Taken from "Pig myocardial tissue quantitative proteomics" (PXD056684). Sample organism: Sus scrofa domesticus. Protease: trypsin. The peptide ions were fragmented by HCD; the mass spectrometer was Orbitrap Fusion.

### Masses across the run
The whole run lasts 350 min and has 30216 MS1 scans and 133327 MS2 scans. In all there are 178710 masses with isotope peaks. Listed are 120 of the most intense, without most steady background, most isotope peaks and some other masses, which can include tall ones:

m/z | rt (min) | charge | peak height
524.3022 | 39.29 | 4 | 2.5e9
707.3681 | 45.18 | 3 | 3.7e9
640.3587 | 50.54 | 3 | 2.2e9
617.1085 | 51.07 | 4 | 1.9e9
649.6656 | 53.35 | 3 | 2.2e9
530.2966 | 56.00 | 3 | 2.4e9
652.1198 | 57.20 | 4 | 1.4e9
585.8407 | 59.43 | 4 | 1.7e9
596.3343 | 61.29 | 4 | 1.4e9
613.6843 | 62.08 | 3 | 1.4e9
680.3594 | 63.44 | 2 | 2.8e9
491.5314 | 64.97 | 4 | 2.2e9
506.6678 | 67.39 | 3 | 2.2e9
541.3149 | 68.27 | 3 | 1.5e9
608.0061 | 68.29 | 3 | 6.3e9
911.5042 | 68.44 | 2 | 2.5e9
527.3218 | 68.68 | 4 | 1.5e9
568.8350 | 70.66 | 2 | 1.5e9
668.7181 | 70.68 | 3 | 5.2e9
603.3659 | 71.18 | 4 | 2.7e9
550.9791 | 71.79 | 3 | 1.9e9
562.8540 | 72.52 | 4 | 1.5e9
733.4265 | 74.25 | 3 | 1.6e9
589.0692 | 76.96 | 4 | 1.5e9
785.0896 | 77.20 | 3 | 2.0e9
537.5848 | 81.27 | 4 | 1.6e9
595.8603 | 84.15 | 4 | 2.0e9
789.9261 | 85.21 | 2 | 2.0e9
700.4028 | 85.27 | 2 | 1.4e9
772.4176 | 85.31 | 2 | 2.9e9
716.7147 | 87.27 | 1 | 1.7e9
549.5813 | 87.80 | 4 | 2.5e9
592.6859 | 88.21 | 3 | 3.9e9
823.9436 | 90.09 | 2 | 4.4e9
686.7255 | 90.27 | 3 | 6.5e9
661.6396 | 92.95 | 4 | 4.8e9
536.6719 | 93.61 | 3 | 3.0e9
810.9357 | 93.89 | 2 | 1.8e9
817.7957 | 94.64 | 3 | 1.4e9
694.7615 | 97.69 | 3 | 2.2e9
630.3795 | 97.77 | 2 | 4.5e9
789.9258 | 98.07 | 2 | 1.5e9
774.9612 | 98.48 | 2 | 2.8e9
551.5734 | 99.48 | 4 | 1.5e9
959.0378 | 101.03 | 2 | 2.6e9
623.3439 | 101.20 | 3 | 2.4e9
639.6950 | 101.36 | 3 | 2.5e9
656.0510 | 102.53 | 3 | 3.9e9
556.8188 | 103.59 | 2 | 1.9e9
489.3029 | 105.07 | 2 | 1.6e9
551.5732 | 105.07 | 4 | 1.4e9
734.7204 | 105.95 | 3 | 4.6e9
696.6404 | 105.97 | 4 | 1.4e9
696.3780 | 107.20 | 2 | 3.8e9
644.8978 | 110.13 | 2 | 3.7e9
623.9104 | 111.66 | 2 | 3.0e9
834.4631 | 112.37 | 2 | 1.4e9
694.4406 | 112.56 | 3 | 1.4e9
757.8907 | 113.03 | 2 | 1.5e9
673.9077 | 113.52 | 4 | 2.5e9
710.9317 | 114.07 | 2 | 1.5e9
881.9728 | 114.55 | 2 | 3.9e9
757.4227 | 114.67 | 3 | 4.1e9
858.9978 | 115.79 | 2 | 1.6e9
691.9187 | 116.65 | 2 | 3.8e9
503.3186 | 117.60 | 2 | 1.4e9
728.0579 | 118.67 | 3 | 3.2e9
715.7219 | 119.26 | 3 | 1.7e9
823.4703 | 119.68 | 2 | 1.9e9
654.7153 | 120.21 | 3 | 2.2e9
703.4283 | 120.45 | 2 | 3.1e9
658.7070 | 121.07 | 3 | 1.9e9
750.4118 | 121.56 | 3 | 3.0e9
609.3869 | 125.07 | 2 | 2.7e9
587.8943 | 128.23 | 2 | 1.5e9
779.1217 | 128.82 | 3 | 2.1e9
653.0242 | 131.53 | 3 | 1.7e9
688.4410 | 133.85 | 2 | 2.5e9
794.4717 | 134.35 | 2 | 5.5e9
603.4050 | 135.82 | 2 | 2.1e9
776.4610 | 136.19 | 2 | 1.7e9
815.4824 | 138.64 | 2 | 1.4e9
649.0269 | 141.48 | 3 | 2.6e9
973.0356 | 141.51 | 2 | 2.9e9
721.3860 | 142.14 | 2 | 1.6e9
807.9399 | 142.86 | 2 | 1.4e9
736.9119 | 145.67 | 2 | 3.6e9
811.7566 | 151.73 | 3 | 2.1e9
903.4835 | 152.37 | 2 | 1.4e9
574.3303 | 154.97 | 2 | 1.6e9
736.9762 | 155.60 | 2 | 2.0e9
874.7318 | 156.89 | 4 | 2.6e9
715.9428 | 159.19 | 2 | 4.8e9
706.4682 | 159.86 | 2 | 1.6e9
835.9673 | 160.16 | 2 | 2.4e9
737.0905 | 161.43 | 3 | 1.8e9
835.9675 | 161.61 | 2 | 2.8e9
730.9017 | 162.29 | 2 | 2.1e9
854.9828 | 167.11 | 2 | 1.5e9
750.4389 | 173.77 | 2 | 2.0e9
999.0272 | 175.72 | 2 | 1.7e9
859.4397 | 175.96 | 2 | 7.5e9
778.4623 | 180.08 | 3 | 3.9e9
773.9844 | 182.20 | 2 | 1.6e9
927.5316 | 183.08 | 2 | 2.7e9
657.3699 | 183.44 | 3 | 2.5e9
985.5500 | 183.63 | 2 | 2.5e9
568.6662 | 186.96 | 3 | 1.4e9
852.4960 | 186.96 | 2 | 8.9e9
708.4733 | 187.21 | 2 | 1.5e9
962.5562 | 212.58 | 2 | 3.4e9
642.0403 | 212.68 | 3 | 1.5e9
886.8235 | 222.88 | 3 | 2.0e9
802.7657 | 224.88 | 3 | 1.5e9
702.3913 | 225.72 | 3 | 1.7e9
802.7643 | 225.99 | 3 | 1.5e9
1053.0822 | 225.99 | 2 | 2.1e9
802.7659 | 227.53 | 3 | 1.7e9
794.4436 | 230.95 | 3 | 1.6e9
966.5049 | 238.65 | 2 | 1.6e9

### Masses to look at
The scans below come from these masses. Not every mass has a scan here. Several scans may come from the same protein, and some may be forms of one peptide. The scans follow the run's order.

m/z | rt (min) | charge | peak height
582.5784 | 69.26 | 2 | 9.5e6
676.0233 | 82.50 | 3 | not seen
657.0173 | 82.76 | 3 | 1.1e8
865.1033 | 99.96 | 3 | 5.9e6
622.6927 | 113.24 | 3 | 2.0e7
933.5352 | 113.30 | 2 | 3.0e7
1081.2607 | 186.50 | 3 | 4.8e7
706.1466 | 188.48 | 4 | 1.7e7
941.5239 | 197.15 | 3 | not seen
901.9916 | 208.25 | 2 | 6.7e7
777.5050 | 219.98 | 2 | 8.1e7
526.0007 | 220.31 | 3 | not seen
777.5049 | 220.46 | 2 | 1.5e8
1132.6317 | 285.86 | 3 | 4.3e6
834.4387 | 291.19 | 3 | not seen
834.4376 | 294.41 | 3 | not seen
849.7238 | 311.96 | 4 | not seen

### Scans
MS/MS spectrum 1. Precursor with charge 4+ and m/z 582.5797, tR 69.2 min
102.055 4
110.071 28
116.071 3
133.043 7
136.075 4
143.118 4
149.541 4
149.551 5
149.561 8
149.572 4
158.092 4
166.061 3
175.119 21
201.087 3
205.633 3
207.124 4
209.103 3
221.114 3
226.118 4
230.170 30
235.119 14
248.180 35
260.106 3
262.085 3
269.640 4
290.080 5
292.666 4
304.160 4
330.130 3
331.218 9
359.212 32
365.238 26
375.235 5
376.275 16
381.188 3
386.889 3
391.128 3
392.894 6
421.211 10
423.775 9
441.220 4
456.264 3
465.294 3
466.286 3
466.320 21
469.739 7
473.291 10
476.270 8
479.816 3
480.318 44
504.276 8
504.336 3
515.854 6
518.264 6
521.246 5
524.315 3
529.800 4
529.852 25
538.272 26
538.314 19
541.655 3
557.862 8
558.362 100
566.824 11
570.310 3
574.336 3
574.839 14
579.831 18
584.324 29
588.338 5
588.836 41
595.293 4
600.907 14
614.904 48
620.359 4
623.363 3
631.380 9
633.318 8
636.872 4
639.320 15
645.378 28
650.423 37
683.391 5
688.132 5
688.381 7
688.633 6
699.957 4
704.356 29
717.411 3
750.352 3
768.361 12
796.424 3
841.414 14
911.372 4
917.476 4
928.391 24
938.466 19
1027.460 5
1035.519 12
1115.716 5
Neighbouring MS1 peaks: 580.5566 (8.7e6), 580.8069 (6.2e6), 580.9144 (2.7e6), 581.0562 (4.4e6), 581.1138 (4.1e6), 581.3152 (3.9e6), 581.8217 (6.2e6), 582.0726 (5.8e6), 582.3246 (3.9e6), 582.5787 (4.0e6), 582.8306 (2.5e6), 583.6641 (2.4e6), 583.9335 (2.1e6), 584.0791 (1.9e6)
Sequences that fit: {"(tmt)-K(tmt)TTGLVGLAVC(cam)ETPHER with an M+1 precursor": "99%"}
Fragment assignments: 102.055 imm E, 110.071 imm H, 133.043 imm C(cam), 158.092 y1-NH3, 175.119 y1, 221.114 y3++, 230.170 whole tag, 269.640 y4++, 304.160 y2, 391.128 int(C(cam)ET), 423.775 b4++, 441.220 y3, 480.318 b5++, 521.246 y4-NH3, 529.852 b6++, 538.272 y4, 558.362 b7++, 614.904 b8++, 639.320 y5, 650.423 b9++, 699.957 b10++, 750.352 y6-H2O, 768.361 y6, 911.372 y7-NH3, 928.391 y7, 1027.460 y8, 1115.716 b7

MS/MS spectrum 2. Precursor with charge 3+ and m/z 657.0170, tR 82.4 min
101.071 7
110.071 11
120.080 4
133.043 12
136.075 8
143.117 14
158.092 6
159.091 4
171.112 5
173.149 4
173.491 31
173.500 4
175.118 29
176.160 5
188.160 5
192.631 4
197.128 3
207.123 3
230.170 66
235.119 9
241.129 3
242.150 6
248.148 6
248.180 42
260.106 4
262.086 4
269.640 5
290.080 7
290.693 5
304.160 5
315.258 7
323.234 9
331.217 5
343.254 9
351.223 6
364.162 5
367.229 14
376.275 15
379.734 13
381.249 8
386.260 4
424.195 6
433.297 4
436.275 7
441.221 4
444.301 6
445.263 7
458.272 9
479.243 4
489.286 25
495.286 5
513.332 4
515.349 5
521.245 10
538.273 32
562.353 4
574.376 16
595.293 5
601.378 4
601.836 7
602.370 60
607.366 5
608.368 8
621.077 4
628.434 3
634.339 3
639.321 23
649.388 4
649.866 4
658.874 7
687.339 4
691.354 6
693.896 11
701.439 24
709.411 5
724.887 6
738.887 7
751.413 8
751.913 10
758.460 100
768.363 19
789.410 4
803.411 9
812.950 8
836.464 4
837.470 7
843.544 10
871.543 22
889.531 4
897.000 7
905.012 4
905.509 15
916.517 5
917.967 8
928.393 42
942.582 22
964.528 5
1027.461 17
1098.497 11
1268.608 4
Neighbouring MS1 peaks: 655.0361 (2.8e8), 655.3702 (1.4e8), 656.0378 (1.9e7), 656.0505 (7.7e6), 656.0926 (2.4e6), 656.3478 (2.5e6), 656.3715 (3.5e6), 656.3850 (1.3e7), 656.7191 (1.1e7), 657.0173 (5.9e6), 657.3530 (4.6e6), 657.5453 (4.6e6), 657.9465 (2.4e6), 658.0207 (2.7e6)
Sequences that fit: {"(tmt)-TTGLVGLAVC(cam)ETPHER": "99%"}
Fragment assignments: 110.071 imm H, 133.043 imm C(cam), 143.117 int(GL-CO), 158.092 y1-NH3, 171.112 int(GL), 175.118 y1, 207.123 int(PH-CO), 230.170 whole tag, 235.119 int(PH), 242.150 int(GLA), 260.106 int(VC(cam)), 262.086 int(C(cam)E-CO), 269.640 y4++, 290.080 int(C(cam)E), 304.160 y2, 331.217 b1, 364.162 int(PHE), 424.195 y3-NH3, 441.221 y3, 489.286 b3, 521.245 y4-NH3, 538.273 y4, 574.376 a4, 602.370 b4, 639.321 y5, 701.439 b5, 758.460 b6, 768.363 y6, 843.544 a7, 871.543 b7, 928.393 y7, 942.582 b8, 1027.461 y8, 1098.497 y9, 1268.608 y11

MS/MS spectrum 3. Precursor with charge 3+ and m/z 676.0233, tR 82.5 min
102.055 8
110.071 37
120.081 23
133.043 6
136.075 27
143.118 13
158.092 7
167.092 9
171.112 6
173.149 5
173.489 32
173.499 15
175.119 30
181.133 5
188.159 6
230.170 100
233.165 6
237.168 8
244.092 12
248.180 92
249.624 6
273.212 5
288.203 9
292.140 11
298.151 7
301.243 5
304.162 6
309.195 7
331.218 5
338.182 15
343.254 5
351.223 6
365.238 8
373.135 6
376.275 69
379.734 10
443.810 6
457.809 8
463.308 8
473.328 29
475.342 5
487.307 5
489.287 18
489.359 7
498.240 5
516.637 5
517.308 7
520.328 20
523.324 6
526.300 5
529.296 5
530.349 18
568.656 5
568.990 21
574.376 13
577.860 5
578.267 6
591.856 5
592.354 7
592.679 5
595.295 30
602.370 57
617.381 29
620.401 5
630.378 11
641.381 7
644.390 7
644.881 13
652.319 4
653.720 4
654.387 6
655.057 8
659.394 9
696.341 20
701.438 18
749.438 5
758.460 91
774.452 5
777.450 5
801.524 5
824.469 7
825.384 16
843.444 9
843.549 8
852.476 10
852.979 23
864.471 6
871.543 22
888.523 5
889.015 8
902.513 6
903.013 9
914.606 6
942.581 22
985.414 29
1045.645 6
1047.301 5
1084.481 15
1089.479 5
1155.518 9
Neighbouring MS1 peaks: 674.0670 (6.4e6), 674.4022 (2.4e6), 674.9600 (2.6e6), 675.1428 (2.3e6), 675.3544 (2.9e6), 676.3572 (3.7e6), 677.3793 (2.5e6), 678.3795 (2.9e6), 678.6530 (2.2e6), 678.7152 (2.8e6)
Against scan 2, this peptide measures about 57.02 Da heavier. Recurring here: scan 2's b3, b4, b5, b6, b7, b8, y1 and y2. Shifted by that mass, divided by the ion's charge: scan 2's y3 to 498.240, y4 to 595.295, y4++ to 298.151, y5 to 696.341, y6 to 825.384.
Sequences that fit: {"(tmt)-TTGLVGLAVC(cam)ETPH(cam)ER": "90%"}
Fragment assignments: 102.055 imm E, 110.071 imm H, 133.043 imm C(cam), 158.092 y1-NH3, 175.119 y1, 230.170 whole tag, 249.624 y3++, 298.151 y4++, 304.162 y2, 331.218 b1, 489.287 b3, 498.240 y3, 574.376 a4, 578.267 y9++, 595.295 y4, 602.370 b4, 696.341 y5, 701.438 b5, 758.460 b6, 825.384 y6, 843.549 a7, 871.543 b7, 942.581 b8, 985.414 y7, 1084.481 y8, 1155.518 y9

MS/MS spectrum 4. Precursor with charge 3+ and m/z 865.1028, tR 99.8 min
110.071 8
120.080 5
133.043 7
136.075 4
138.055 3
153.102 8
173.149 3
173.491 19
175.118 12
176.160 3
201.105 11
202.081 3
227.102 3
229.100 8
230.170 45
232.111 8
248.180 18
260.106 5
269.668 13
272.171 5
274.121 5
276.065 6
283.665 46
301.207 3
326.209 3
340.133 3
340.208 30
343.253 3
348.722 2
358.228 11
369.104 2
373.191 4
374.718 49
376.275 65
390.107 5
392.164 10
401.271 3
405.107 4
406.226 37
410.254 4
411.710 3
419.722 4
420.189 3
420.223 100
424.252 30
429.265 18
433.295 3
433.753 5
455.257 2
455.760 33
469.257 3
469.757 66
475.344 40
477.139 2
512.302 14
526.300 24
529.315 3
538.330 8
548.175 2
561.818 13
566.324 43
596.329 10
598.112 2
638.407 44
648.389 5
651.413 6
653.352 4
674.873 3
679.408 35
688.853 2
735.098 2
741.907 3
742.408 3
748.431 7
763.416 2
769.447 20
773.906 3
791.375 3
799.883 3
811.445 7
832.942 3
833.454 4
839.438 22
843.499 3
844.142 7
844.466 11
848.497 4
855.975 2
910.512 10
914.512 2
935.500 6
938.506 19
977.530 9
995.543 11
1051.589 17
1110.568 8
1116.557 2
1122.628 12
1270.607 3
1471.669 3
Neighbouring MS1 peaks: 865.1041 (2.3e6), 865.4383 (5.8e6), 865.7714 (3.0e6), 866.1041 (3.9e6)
Sequences that fit: {"(tmt)-QAHLC(cam)VLASNC(cam)DEPMYVK(tmt)": "99%"}
Fragment assignments: 110.071 imm H, 133.043 imm C(cam), 136.075 imm Y, 201.105 int(PM-CO), 202.081 int(SN), 227.102 int(EP), 229.100 int(PM), 230.170 whole tag, 232.111 int(C(cam)V-CO), 260.106 int(C(cam)V), 274.121 int(LC(cam)), 276.065 int(C(cam)D), 283.665 b3++, 340.208 b4++, 358.228 b1, 373.191 int(LC(cam)V), 376.275 y1, 390.107 int(NC(cam)D), 392.164 int(PMY), 401.271 a2, 405.107 int(C(cam)DE), 411.710 b5-NH3++, 420.223 b5++, 429.265 b2, 433.753 y5++, 469.757 b6++, 475.344 y2, 477.139 int(SNC(cam)D), 526.300 b7++, 538.330 a3, 561.818 b8++, 566.324 b3, 596.329 b9-H2O++, 638.407 y3, 651.413 a4, 653.352 b10-H2O++, 679.408 b4, 769.447 y4, 791.375 b12-NH3++, 799.883 b12++, 811.445 a5, 839.438 b5, 910.512 a6, 938.506 b6, 977.530 y6-H2O, 995.543 y6, 1051.589 b7, 1110.568 y7, 1122.628 b8, 1270.607 y8, 1471.669 y10

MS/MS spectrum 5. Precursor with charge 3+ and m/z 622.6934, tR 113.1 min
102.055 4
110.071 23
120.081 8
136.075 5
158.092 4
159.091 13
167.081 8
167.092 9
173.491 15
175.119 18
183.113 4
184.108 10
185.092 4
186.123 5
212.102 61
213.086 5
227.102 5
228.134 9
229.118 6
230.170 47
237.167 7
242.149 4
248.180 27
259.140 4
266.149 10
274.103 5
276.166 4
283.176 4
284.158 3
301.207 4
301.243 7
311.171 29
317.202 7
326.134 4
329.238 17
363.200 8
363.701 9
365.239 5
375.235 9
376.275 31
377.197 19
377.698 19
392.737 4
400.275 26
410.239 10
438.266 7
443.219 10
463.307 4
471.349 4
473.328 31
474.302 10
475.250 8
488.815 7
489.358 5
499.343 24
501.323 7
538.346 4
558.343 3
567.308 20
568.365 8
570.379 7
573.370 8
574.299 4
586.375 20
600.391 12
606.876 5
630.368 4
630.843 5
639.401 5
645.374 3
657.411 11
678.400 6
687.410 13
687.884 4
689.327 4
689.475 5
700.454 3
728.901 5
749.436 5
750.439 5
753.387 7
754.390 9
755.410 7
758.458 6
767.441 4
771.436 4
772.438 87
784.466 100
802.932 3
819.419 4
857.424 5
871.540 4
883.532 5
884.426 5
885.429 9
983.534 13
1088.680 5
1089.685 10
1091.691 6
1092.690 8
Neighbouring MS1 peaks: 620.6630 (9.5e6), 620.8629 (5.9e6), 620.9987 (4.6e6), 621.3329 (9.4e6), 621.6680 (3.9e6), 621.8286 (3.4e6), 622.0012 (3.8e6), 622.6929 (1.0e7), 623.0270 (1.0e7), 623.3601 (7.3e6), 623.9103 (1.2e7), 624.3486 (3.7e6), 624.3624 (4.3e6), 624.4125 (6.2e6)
Sequences that fit: {"(tmt)-VAVSADPNVPNVVVTR": "99%"}
Fragment assignments: 158.092 y1-NH3, 175.119 y1, 230.170 whole tag, 259.140 y2-NH3, 274.103 int(SAD), 276.166 y2, 301.243 a1, 311.171 int(PNV), 329.238 b1, 375.235 y3, 392.737 y7++, 400.275 b2, 410.239 int(VPNV), 471.349 a3, 474.302 y4, 499.343 b3, 568.365 b4-H2O, 573.370 y5, 586.375 b4, 639.401 b5-H2O, 657.411 b5, 687.410 y6, 767.441 y7-NH3, 772.438 b6, 784.466 y7, 883.532 y8, 983.534 b8

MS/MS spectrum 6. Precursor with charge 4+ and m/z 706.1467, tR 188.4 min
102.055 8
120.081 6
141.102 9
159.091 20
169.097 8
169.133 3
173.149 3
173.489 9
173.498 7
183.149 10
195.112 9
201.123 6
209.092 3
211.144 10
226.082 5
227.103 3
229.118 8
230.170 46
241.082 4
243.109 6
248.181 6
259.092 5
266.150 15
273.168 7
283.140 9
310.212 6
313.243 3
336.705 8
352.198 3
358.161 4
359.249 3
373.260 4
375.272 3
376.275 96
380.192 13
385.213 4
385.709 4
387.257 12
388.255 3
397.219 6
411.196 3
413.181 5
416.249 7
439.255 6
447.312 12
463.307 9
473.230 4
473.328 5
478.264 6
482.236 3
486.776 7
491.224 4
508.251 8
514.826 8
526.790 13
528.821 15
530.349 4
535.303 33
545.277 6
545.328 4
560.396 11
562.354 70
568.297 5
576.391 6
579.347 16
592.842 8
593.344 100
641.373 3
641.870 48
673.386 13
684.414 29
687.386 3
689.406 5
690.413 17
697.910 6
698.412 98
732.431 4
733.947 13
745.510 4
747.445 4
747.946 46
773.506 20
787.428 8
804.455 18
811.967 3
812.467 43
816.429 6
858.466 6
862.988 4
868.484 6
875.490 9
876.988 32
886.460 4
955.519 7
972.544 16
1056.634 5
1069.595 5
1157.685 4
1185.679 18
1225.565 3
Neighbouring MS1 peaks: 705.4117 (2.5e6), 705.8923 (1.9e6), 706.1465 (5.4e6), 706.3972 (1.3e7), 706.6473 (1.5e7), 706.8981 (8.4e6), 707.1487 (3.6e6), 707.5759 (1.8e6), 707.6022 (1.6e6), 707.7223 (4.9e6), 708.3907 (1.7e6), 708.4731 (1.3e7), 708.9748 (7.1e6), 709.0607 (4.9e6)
Sequences that fit: {"(tmt)-WK(tmt)PWEPLVEEPPANQWK(tmt)": "99%"}
Fragment assignments: 102.055 imm E, 141.102 int(PA-CO), 159.091 imm W, 169.097 int(PA), 183.149 int(PL-CO), 195.112 int(PP), 201.123 int(VE-CO), 209.092 int(EP-H2O), 211.144 int(PL), 227.103 int(EP), 229.118 int(VE), 230.170 whole tag, 241.082 int(EE-H2O), 243.109 int(NQ), 259.092 int(EE), 266.150 int(PPA), 273.168 y2-NH3++, 283.140 int(PAN), 310.212 int(PLV), 358.161 int(VEE), 359.249 y1-NH3, 376.275 y1, 380.192 int(PPAN), 387.257 b2++, 388.255 a1, 411.196 int(PANQ), 413.181 int(PWE), 416.249 b1, 439.255 int(EPLV), 478.264 y6-NH3++, 486.776 y6++, 508.251 int(PPANQ), 526.790 y7-NH3++, 528.821 b4++, 535.303 y7++, 545.328 y2-NH3, 562.354 y2, 568.297 int(PLVEE), 593.344 b5++, 641.870 b6++, 673.386 y3-NH3, 689.406 b7-H2O++, 690.413 y3, 698.412 b7++, 745.510 a2, 747.946 b8++, 773.506 b2, 787.428 y4-NH3, 804.455 y4, 812.467 b9++, 858.466 y5-NH3, 868.484 b10-NH3++, 875.490 y5, 876.988 b10++, 955.519 y6-NH3, 972.544 y6, 1056.634 b4, 1069.595 y7, 1157.685 a5, 1185.679 b5

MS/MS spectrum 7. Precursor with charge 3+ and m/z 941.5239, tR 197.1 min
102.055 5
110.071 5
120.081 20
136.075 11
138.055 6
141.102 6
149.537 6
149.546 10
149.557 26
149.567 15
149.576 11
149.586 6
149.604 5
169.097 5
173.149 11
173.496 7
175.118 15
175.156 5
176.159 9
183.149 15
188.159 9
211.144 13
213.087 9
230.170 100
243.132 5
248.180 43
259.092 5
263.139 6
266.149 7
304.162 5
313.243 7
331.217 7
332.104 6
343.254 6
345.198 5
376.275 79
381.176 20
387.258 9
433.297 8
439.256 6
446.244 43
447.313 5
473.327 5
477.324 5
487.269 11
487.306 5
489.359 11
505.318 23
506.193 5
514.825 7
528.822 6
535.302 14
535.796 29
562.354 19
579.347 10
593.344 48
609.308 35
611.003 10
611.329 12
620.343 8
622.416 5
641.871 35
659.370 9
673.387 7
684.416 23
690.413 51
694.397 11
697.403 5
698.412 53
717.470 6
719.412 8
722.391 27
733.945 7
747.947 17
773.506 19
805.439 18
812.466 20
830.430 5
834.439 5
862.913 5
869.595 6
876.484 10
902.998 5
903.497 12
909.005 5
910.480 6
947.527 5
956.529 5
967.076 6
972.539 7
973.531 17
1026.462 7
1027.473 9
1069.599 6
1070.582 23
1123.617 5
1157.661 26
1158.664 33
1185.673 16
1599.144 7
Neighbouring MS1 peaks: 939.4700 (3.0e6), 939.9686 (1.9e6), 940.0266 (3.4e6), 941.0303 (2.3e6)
Compared with scan 6, the neutral mass is about 0.99 Da heavier. The peaks in common include that scan's b5++, b6++, b7++, b8++, b9++, y1, y2 and y3. Moved by the same mass, divided by the ion's charge: that scan's y4 to 805.439, y5 to 876.484, y6 to 973.531, y6++ to 487.269, y7 to 1070.582.
Sequences that fit: {"(tmt)-WK(tmt)PWEPLVEEPPAN(deam)QWK(tmt)": "99%"}
Fragment assignments: 102.055 imm E, 230.170 whole tag, 266.149 int(PPA), 376.275 y1, 381.176 int(PPAN(deam)), 387.258 b2++, 439.256 int(EPLV), 487.269 y6++, 528.822 b4++, 535.796 y7++, 562.354 y2, 593.344 b5++, 641.871 b6++, 673.387 y3-NH3, 690.413 y3, 698.412 b7++, 722.391 int(PWEPLV), 747.947 b8++, 773.506 b2, 805.439 y4, 812.466 b9++, 876.484 y5, 973.531 y6, 1070.582 y7, 1185.673 b5

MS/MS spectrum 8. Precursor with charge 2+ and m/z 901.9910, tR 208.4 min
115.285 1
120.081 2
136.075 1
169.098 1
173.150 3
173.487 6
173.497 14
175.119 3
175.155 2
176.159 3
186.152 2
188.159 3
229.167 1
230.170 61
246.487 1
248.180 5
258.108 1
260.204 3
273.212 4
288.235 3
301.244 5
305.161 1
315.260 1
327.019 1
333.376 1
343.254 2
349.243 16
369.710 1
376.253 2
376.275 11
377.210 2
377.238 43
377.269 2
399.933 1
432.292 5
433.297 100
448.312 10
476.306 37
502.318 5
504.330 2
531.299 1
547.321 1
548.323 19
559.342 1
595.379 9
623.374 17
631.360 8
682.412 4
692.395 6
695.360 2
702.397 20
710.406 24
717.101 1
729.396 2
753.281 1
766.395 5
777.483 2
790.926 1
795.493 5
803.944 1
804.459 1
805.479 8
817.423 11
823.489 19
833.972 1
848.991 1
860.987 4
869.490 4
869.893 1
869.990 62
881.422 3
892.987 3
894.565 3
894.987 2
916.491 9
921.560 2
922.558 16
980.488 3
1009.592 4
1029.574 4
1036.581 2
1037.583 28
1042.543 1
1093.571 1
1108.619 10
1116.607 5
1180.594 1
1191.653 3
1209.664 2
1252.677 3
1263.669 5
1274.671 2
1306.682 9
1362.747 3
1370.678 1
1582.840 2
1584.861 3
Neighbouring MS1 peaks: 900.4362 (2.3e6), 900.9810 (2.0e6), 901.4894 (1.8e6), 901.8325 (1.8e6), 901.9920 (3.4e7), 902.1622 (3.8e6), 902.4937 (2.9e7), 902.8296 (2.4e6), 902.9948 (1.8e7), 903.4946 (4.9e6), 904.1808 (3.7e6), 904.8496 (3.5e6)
Sequences that fit: no confident match

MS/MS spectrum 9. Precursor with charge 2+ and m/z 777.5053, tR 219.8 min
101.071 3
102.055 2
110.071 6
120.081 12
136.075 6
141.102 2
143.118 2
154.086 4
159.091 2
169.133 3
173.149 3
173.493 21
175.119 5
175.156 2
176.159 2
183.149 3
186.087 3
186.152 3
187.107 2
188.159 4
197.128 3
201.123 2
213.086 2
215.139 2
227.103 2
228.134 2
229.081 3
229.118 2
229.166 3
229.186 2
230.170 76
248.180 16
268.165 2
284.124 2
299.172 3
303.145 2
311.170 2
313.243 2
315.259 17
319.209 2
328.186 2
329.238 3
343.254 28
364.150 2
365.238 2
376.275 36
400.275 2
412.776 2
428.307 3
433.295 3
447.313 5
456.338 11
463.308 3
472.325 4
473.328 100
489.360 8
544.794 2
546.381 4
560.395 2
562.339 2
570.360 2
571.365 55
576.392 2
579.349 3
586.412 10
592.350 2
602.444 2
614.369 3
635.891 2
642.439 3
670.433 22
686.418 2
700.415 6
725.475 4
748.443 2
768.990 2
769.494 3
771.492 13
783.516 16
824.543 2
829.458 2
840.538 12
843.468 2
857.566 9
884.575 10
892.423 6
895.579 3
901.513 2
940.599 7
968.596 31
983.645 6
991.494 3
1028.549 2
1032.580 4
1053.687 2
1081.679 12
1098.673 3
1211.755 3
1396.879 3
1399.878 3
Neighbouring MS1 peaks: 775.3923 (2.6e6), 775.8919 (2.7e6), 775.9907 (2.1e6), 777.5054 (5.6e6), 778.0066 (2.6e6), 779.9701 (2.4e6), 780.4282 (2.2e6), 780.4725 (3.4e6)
Sequences that fit: {"(tmt)-ILDVLGQIPK(tmt)": "99%"}
Fragment assignments: 101.071 imm Q, 186.087 int(GQ), 201.123 int(LD-CO), 229.118 int(LD), 230.170 whole tag, 299.172 int(LGQ), 315.259 a1, 328.186 int(LDV), 343.254 b1, 376.275 y1, 456.338 b2, 473.328 y2, 571.365 b3, 586.412 y3, 642.439 a4, 670.433 b4, 768.990 parent-NH3++, 769.494 parent-NH3++ 13C, 771.492 y5, 783.516 b5, 840.538 b6, 884.575 y6, 940.599 a7, 968.596 b7, 983.645 y7, 1053.687 a8, 1081.679 b8, 1098.673 y8, 1211.755 y9

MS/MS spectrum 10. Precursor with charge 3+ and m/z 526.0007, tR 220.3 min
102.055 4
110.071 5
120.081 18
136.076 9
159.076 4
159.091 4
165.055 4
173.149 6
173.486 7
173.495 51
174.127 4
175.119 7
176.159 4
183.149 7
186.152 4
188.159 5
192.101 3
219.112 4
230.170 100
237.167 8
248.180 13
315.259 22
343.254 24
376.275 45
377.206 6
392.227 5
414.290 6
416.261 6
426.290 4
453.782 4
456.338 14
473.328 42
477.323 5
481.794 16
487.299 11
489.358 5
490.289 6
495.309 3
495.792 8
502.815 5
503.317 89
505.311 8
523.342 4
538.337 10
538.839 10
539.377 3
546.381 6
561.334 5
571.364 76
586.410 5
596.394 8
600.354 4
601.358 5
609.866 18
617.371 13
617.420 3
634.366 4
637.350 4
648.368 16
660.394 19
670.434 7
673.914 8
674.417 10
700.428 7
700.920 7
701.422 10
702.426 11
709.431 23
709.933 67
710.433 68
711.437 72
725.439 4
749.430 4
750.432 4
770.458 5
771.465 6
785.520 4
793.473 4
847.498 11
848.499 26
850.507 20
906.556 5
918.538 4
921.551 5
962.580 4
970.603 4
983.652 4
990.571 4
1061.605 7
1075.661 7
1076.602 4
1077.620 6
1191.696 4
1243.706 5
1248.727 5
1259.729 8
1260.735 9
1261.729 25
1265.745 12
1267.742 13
Sequences that fit: unidentified

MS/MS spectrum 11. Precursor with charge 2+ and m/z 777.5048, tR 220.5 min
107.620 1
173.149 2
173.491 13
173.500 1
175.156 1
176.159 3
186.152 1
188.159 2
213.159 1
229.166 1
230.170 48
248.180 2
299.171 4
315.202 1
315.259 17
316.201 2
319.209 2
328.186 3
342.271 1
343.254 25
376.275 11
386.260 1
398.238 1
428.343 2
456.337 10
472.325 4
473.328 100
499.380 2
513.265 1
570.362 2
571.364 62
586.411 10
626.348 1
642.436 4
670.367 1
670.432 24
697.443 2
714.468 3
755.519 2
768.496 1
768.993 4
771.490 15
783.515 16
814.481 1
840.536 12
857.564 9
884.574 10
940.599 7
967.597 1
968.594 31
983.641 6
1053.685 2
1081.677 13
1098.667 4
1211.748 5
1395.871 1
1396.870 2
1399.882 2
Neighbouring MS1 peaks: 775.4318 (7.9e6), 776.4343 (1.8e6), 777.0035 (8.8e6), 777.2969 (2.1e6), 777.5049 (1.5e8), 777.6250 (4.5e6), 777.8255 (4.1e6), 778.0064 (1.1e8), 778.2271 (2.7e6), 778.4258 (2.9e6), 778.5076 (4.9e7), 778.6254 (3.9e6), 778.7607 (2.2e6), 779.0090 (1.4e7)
Same precursor as scan 9. The peaks in common include scan 9's y1, y2, y3, y5, y6, y7, y8 and y9.
Sequences that fit: {"(tmt)-ILDVLGQIPK(tmt)": "99%"}
Fragment assignments: 213.159 int(VL), 230.170 whole tag, 299.171 int(LGQ), 315.259 a1, 328.186 int(LDV), 343.254 b1, 376.275 y1, 398.238 int(VLGQ), 428.343 a2, 456.337 b2, 473.328 y2, 571.364 b3, 586.411 y3, 642.436 a4, 670.432 b4, 697.443 y4-NH3, 714.468 y4, 755.519 a5, 768.496 parent-H2O++, 768.993 parent-NH3++, 771.490 y5, 783.515 b5, 840.536 b6, 884.574 y6, 940.599 a7, 968.594 b7, 983.641 y7, 1053.685 a8, 1081.677 b8, 1098.667 y8, 1211.748 y9

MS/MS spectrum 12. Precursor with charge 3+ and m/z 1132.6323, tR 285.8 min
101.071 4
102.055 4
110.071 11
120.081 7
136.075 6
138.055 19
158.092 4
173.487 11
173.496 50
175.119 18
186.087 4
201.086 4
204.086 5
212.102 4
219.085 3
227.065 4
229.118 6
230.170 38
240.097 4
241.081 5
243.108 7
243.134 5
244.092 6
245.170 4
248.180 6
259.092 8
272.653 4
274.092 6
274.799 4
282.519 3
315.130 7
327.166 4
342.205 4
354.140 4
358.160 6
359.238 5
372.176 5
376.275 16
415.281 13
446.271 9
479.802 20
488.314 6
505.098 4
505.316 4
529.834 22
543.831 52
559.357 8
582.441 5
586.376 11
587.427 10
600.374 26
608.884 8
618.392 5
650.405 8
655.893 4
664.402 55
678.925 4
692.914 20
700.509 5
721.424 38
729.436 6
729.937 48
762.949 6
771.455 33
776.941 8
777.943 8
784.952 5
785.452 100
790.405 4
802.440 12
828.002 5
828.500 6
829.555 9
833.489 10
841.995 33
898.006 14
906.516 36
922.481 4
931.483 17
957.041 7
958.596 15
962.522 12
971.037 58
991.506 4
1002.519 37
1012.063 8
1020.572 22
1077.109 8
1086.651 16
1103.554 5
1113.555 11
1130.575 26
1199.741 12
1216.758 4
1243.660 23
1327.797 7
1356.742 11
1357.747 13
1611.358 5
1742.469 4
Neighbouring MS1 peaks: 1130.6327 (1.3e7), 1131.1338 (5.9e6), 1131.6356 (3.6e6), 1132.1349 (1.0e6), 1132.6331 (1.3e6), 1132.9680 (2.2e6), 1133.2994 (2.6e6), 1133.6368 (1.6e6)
Sequences that fit: {"(tmt)-K(tmt)LEEQLQGGQIEEVILQAENELSLAR": "99%"}
Fragment assignments: 101.071 imm Q, 102.055 imm E, 158.092 y1-NH3, 175.119 y1, 186.087 int(QG), 201.086 int(AE), 229.118 int(EV), 230.170 whole tag, 241.081 int(EE-H2O), 243.108 int(QGG), 243.134 int(LE), 244.092 int(EN), 259.092 int(EE), 315.130 int(AEN), 342.205 int(EVI), 358.160 int(EEV), 359.238 y3, 372.176 int(LEE), 415.281 b3++, 446.271 y4, 479.802 b4++, 543.831 b5++, 559.357 y5, 587.427 b1, 600.374 b6++, 655.893 b7-NH3++, 664.402 b7++, 692.914 b8++, 700.509 b2, 721.424 b9++, 776.941 b10-NH3++, 785.452 b10++, 802.440 y7, 829.555 b3, 833.489 b11-NH3++, 841.995 b11++, 898.006 b12-NH3++, 906.516 b12++, 931.483 y8, 958.596 b4, 962.522 b13-NH3++, 971.037 b13++, 1002.519 y9, 1012.063 b14-NH3++, 1020.572 b14++, 1077.109 b15++, 1086.651 b5, 1113.555 y10-NH3, 1130.575 y10, 1199.741 b6, 1243.660 y11, 1327.797 b7, 1356.742 y12, 1357.747 y12 13C

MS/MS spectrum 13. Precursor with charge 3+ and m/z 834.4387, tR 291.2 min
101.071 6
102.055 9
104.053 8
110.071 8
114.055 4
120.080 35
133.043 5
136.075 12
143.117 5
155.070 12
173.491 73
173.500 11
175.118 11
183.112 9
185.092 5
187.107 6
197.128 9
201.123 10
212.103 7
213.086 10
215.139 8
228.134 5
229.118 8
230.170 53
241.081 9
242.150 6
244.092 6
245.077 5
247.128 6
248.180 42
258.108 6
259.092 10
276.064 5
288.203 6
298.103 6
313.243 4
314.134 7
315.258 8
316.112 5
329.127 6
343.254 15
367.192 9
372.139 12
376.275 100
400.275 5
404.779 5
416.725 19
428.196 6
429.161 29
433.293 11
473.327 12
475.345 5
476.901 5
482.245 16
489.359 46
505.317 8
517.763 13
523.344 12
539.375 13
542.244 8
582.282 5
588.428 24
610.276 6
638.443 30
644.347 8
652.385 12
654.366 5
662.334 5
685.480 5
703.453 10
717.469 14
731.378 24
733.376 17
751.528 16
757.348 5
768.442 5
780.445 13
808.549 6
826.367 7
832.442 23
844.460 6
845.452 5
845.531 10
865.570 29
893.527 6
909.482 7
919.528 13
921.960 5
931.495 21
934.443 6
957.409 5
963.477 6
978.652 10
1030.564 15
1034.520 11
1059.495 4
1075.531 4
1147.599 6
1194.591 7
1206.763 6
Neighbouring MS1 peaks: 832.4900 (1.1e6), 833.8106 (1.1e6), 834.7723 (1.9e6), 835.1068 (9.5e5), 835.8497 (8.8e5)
Sequences that fit: {"(ac)-AEEGITAGGVM(ox)DVNTALPEVLK(tmt)": "90%"}
Fragment assignments: 102.055 imm E, 104.053 imm M, 114.055 b1, 230.170 whole tag, 372.139 b3, 376.275 y1, 429.161 b4, 489.359 y2, 542.244 b5, 588.428 y3, 717.469 y4
Likely interfering peptide: (tmt)-LPVVIGGLLDVDC(cam)SEDVIK(tmt) [z=3] - 539.375 b3, 638.443 b4, 703.453 y4, 751.528 b5, 808.549 b6, 865.570 b7, 919.528 y6, 978.652 b8, 1194.591 y8, 1206.763 b10

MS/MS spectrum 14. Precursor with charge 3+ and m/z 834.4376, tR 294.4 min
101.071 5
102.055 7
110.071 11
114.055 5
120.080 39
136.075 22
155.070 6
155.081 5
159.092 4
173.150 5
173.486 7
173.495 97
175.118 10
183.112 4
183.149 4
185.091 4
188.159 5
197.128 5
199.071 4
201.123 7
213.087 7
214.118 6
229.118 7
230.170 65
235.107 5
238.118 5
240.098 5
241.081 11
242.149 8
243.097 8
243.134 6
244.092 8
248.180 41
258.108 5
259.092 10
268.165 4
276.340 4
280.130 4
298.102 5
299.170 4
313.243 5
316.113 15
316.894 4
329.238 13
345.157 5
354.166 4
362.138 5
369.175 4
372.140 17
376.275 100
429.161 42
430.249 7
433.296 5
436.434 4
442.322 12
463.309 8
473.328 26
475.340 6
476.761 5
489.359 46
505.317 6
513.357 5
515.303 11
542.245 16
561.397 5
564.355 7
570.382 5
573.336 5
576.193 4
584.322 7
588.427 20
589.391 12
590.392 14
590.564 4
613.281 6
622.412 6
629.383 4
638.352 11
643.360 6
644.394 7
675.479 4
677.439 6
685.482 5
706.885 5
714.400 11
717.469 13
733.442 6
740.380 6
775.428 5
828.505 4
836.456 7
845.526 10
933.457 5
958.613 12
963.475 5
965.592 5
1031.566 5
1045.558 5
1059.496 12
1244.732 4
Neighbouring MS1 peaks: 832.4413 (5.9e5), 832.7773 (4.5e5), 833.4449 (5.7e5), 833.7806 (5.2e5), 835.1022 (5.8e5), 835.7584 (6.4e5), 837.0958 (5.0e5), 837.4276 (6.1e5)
The same precursor as scan 13, but 3 min later. Shared peaks include that scan's b1, b3, b4, b5, y1, y2, y3 and y4.
Sequences that fit: {"(ac)-AEEGITAGGVM(ox)DVNTALPEVLK(tmt)": "90%"}
Fragment assignments: 102.055 imm E, 114.055 b1, 214.118 int(GGV), 230.170 whole tag, 243.097 b2, 298.102 int(EEG-H2O), 316.113 int(EEG), 362.138 int(VM(ox)D), 372.140 b3, 376.275 y1, 429.161 b4, 489.359 y2, 542.245 b5, 588.427 y3, 717.469 y4

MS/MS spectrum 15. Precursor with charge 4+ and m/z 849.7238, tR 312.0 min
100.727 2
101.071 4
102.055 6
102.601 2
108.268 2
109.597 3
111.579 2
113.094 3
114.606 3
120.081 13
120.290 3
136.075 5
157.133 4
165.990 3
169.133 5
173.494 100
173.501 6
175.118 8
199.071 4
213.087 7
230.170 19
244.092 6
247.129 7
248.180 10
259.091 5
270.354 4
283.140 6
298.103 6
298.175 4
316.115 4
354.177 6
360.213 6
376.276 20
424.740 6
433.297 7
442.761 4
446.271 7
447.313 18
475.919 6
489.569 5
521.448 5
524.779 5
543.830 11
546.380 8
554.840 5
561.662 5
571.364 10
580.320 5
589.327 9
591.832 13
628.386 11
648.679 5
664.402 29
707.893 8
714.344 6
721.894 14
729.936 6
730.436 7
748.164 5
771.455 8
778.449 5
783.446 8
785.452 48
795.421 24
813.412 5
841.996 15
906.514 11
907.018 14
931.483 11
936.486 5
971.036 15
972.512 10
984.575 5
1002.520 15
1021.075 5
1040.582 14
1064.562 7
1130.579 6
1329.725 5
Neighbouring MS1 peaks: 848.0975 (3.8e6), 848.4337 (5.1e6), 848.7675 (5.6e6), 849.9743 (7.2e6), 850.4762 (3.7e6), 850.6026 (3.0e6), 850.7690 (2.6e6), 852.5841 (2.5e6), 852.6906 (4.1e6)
Same neutral mass as scan 12, in a different charge state, but 26 min later. The peaks in common include scan 12's b11++, b12++, b13++, y1, y4, y8, y9 and y10.
Sequences that fit: {"(tmt)-K(tmt)LEEQLQGGQIEEVILQAENELSLAR": "90%"}
Fragment assignments: 101.071 imm Q, 102.055 imm E, 175.118 y1, 230.170 whole tag, 446.271 y4, 543.830 b5++, 664.402 b7++, 785.452 b10++, 841.996 b11++, 906.514 b12++, 907.018 b12++ 13C, 931.483 y8, 971.036 b13++, 1002.520 y9, 1130.579 y10

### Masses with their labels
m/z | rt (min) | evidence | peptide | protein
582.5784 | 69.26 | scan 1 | (tmt)-K(tmt)TTGLVGLAVC(cam)ETPHER with an M+1 precursor | NDUFA5
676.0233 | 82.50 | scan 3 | (tmt)-TTGLVGLAVC(cam)ETPH(cam)ER | NDUFA5
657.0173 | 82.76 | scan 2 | (tmt)-TTGLVGLAVC(cam)ETPHER | NDUFA5
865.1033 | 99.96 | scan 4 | (tmt)-QAHLC(cam)VLASNC(cam)DEPMYVK(tmt) | RPS12
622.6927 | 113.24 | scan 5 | (tmt)-VAVSADPNVPNVVVTR | ARHGDIA
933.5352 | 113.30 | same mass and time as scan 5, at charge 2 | (tmt)-VAVSADPNVPNVVVTR | ARHGDIA
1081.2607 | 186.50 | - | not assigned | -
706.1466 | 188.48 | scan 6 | (tmt)-WK(tmt)PWEPLVEEPPANQWK(tmt) | NDUFA5
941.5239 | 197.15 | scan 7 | (tmt)-WK(tmt)PWEPLVEEPPAN(deam)QWK(tmt) | NDUFA5
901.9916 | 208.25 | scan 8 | not assigned | -
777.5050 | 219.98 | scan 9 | (tmt)-ILDVLGQIPK(tmt) | NDUFA5
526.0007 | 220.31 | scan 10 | not assigned | -
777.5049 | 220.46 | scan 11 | (tmt)-ILDVLGQIPK(tmt) | NDUFA5
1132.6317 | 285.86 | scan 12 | (tmt)-K(tmt)LEEQLQGGQIEEVILQAENELSLAR | NDUFA5
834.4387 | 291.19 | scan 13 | (ac)-AEEGITAGGVM(ox)DVNTALPEVLK(tmt) | a variant or close relative of RPS12
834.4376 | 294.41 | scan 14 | (ac)-AEEGITAGGVM(ox)DVNTALPEVLK(tmt) | a variant or close relative of RPS12
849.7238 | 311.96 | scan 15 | (tmt)-K(tmt)LEEQLQGGQIEEVILQAENELSLAR | NDUFA5

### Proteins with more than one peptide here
- Scans 1, 2, 3, 6, 7, 9, 11, 12 and 15: 5 peptides of NADH dehydrogenase [ubiquinone] 1 alpha subcomplex subunit 5 (NDUFA5, A0A8D0UWW0). These scans cover residues 7-23, 31-40, 67-92 and 97-113 of its 117 residues.
- Scans 4, 13 and 14: 2 peptides of Small ribosomal subunit protein eS12 (RPS12, P46405) or of its close relatives.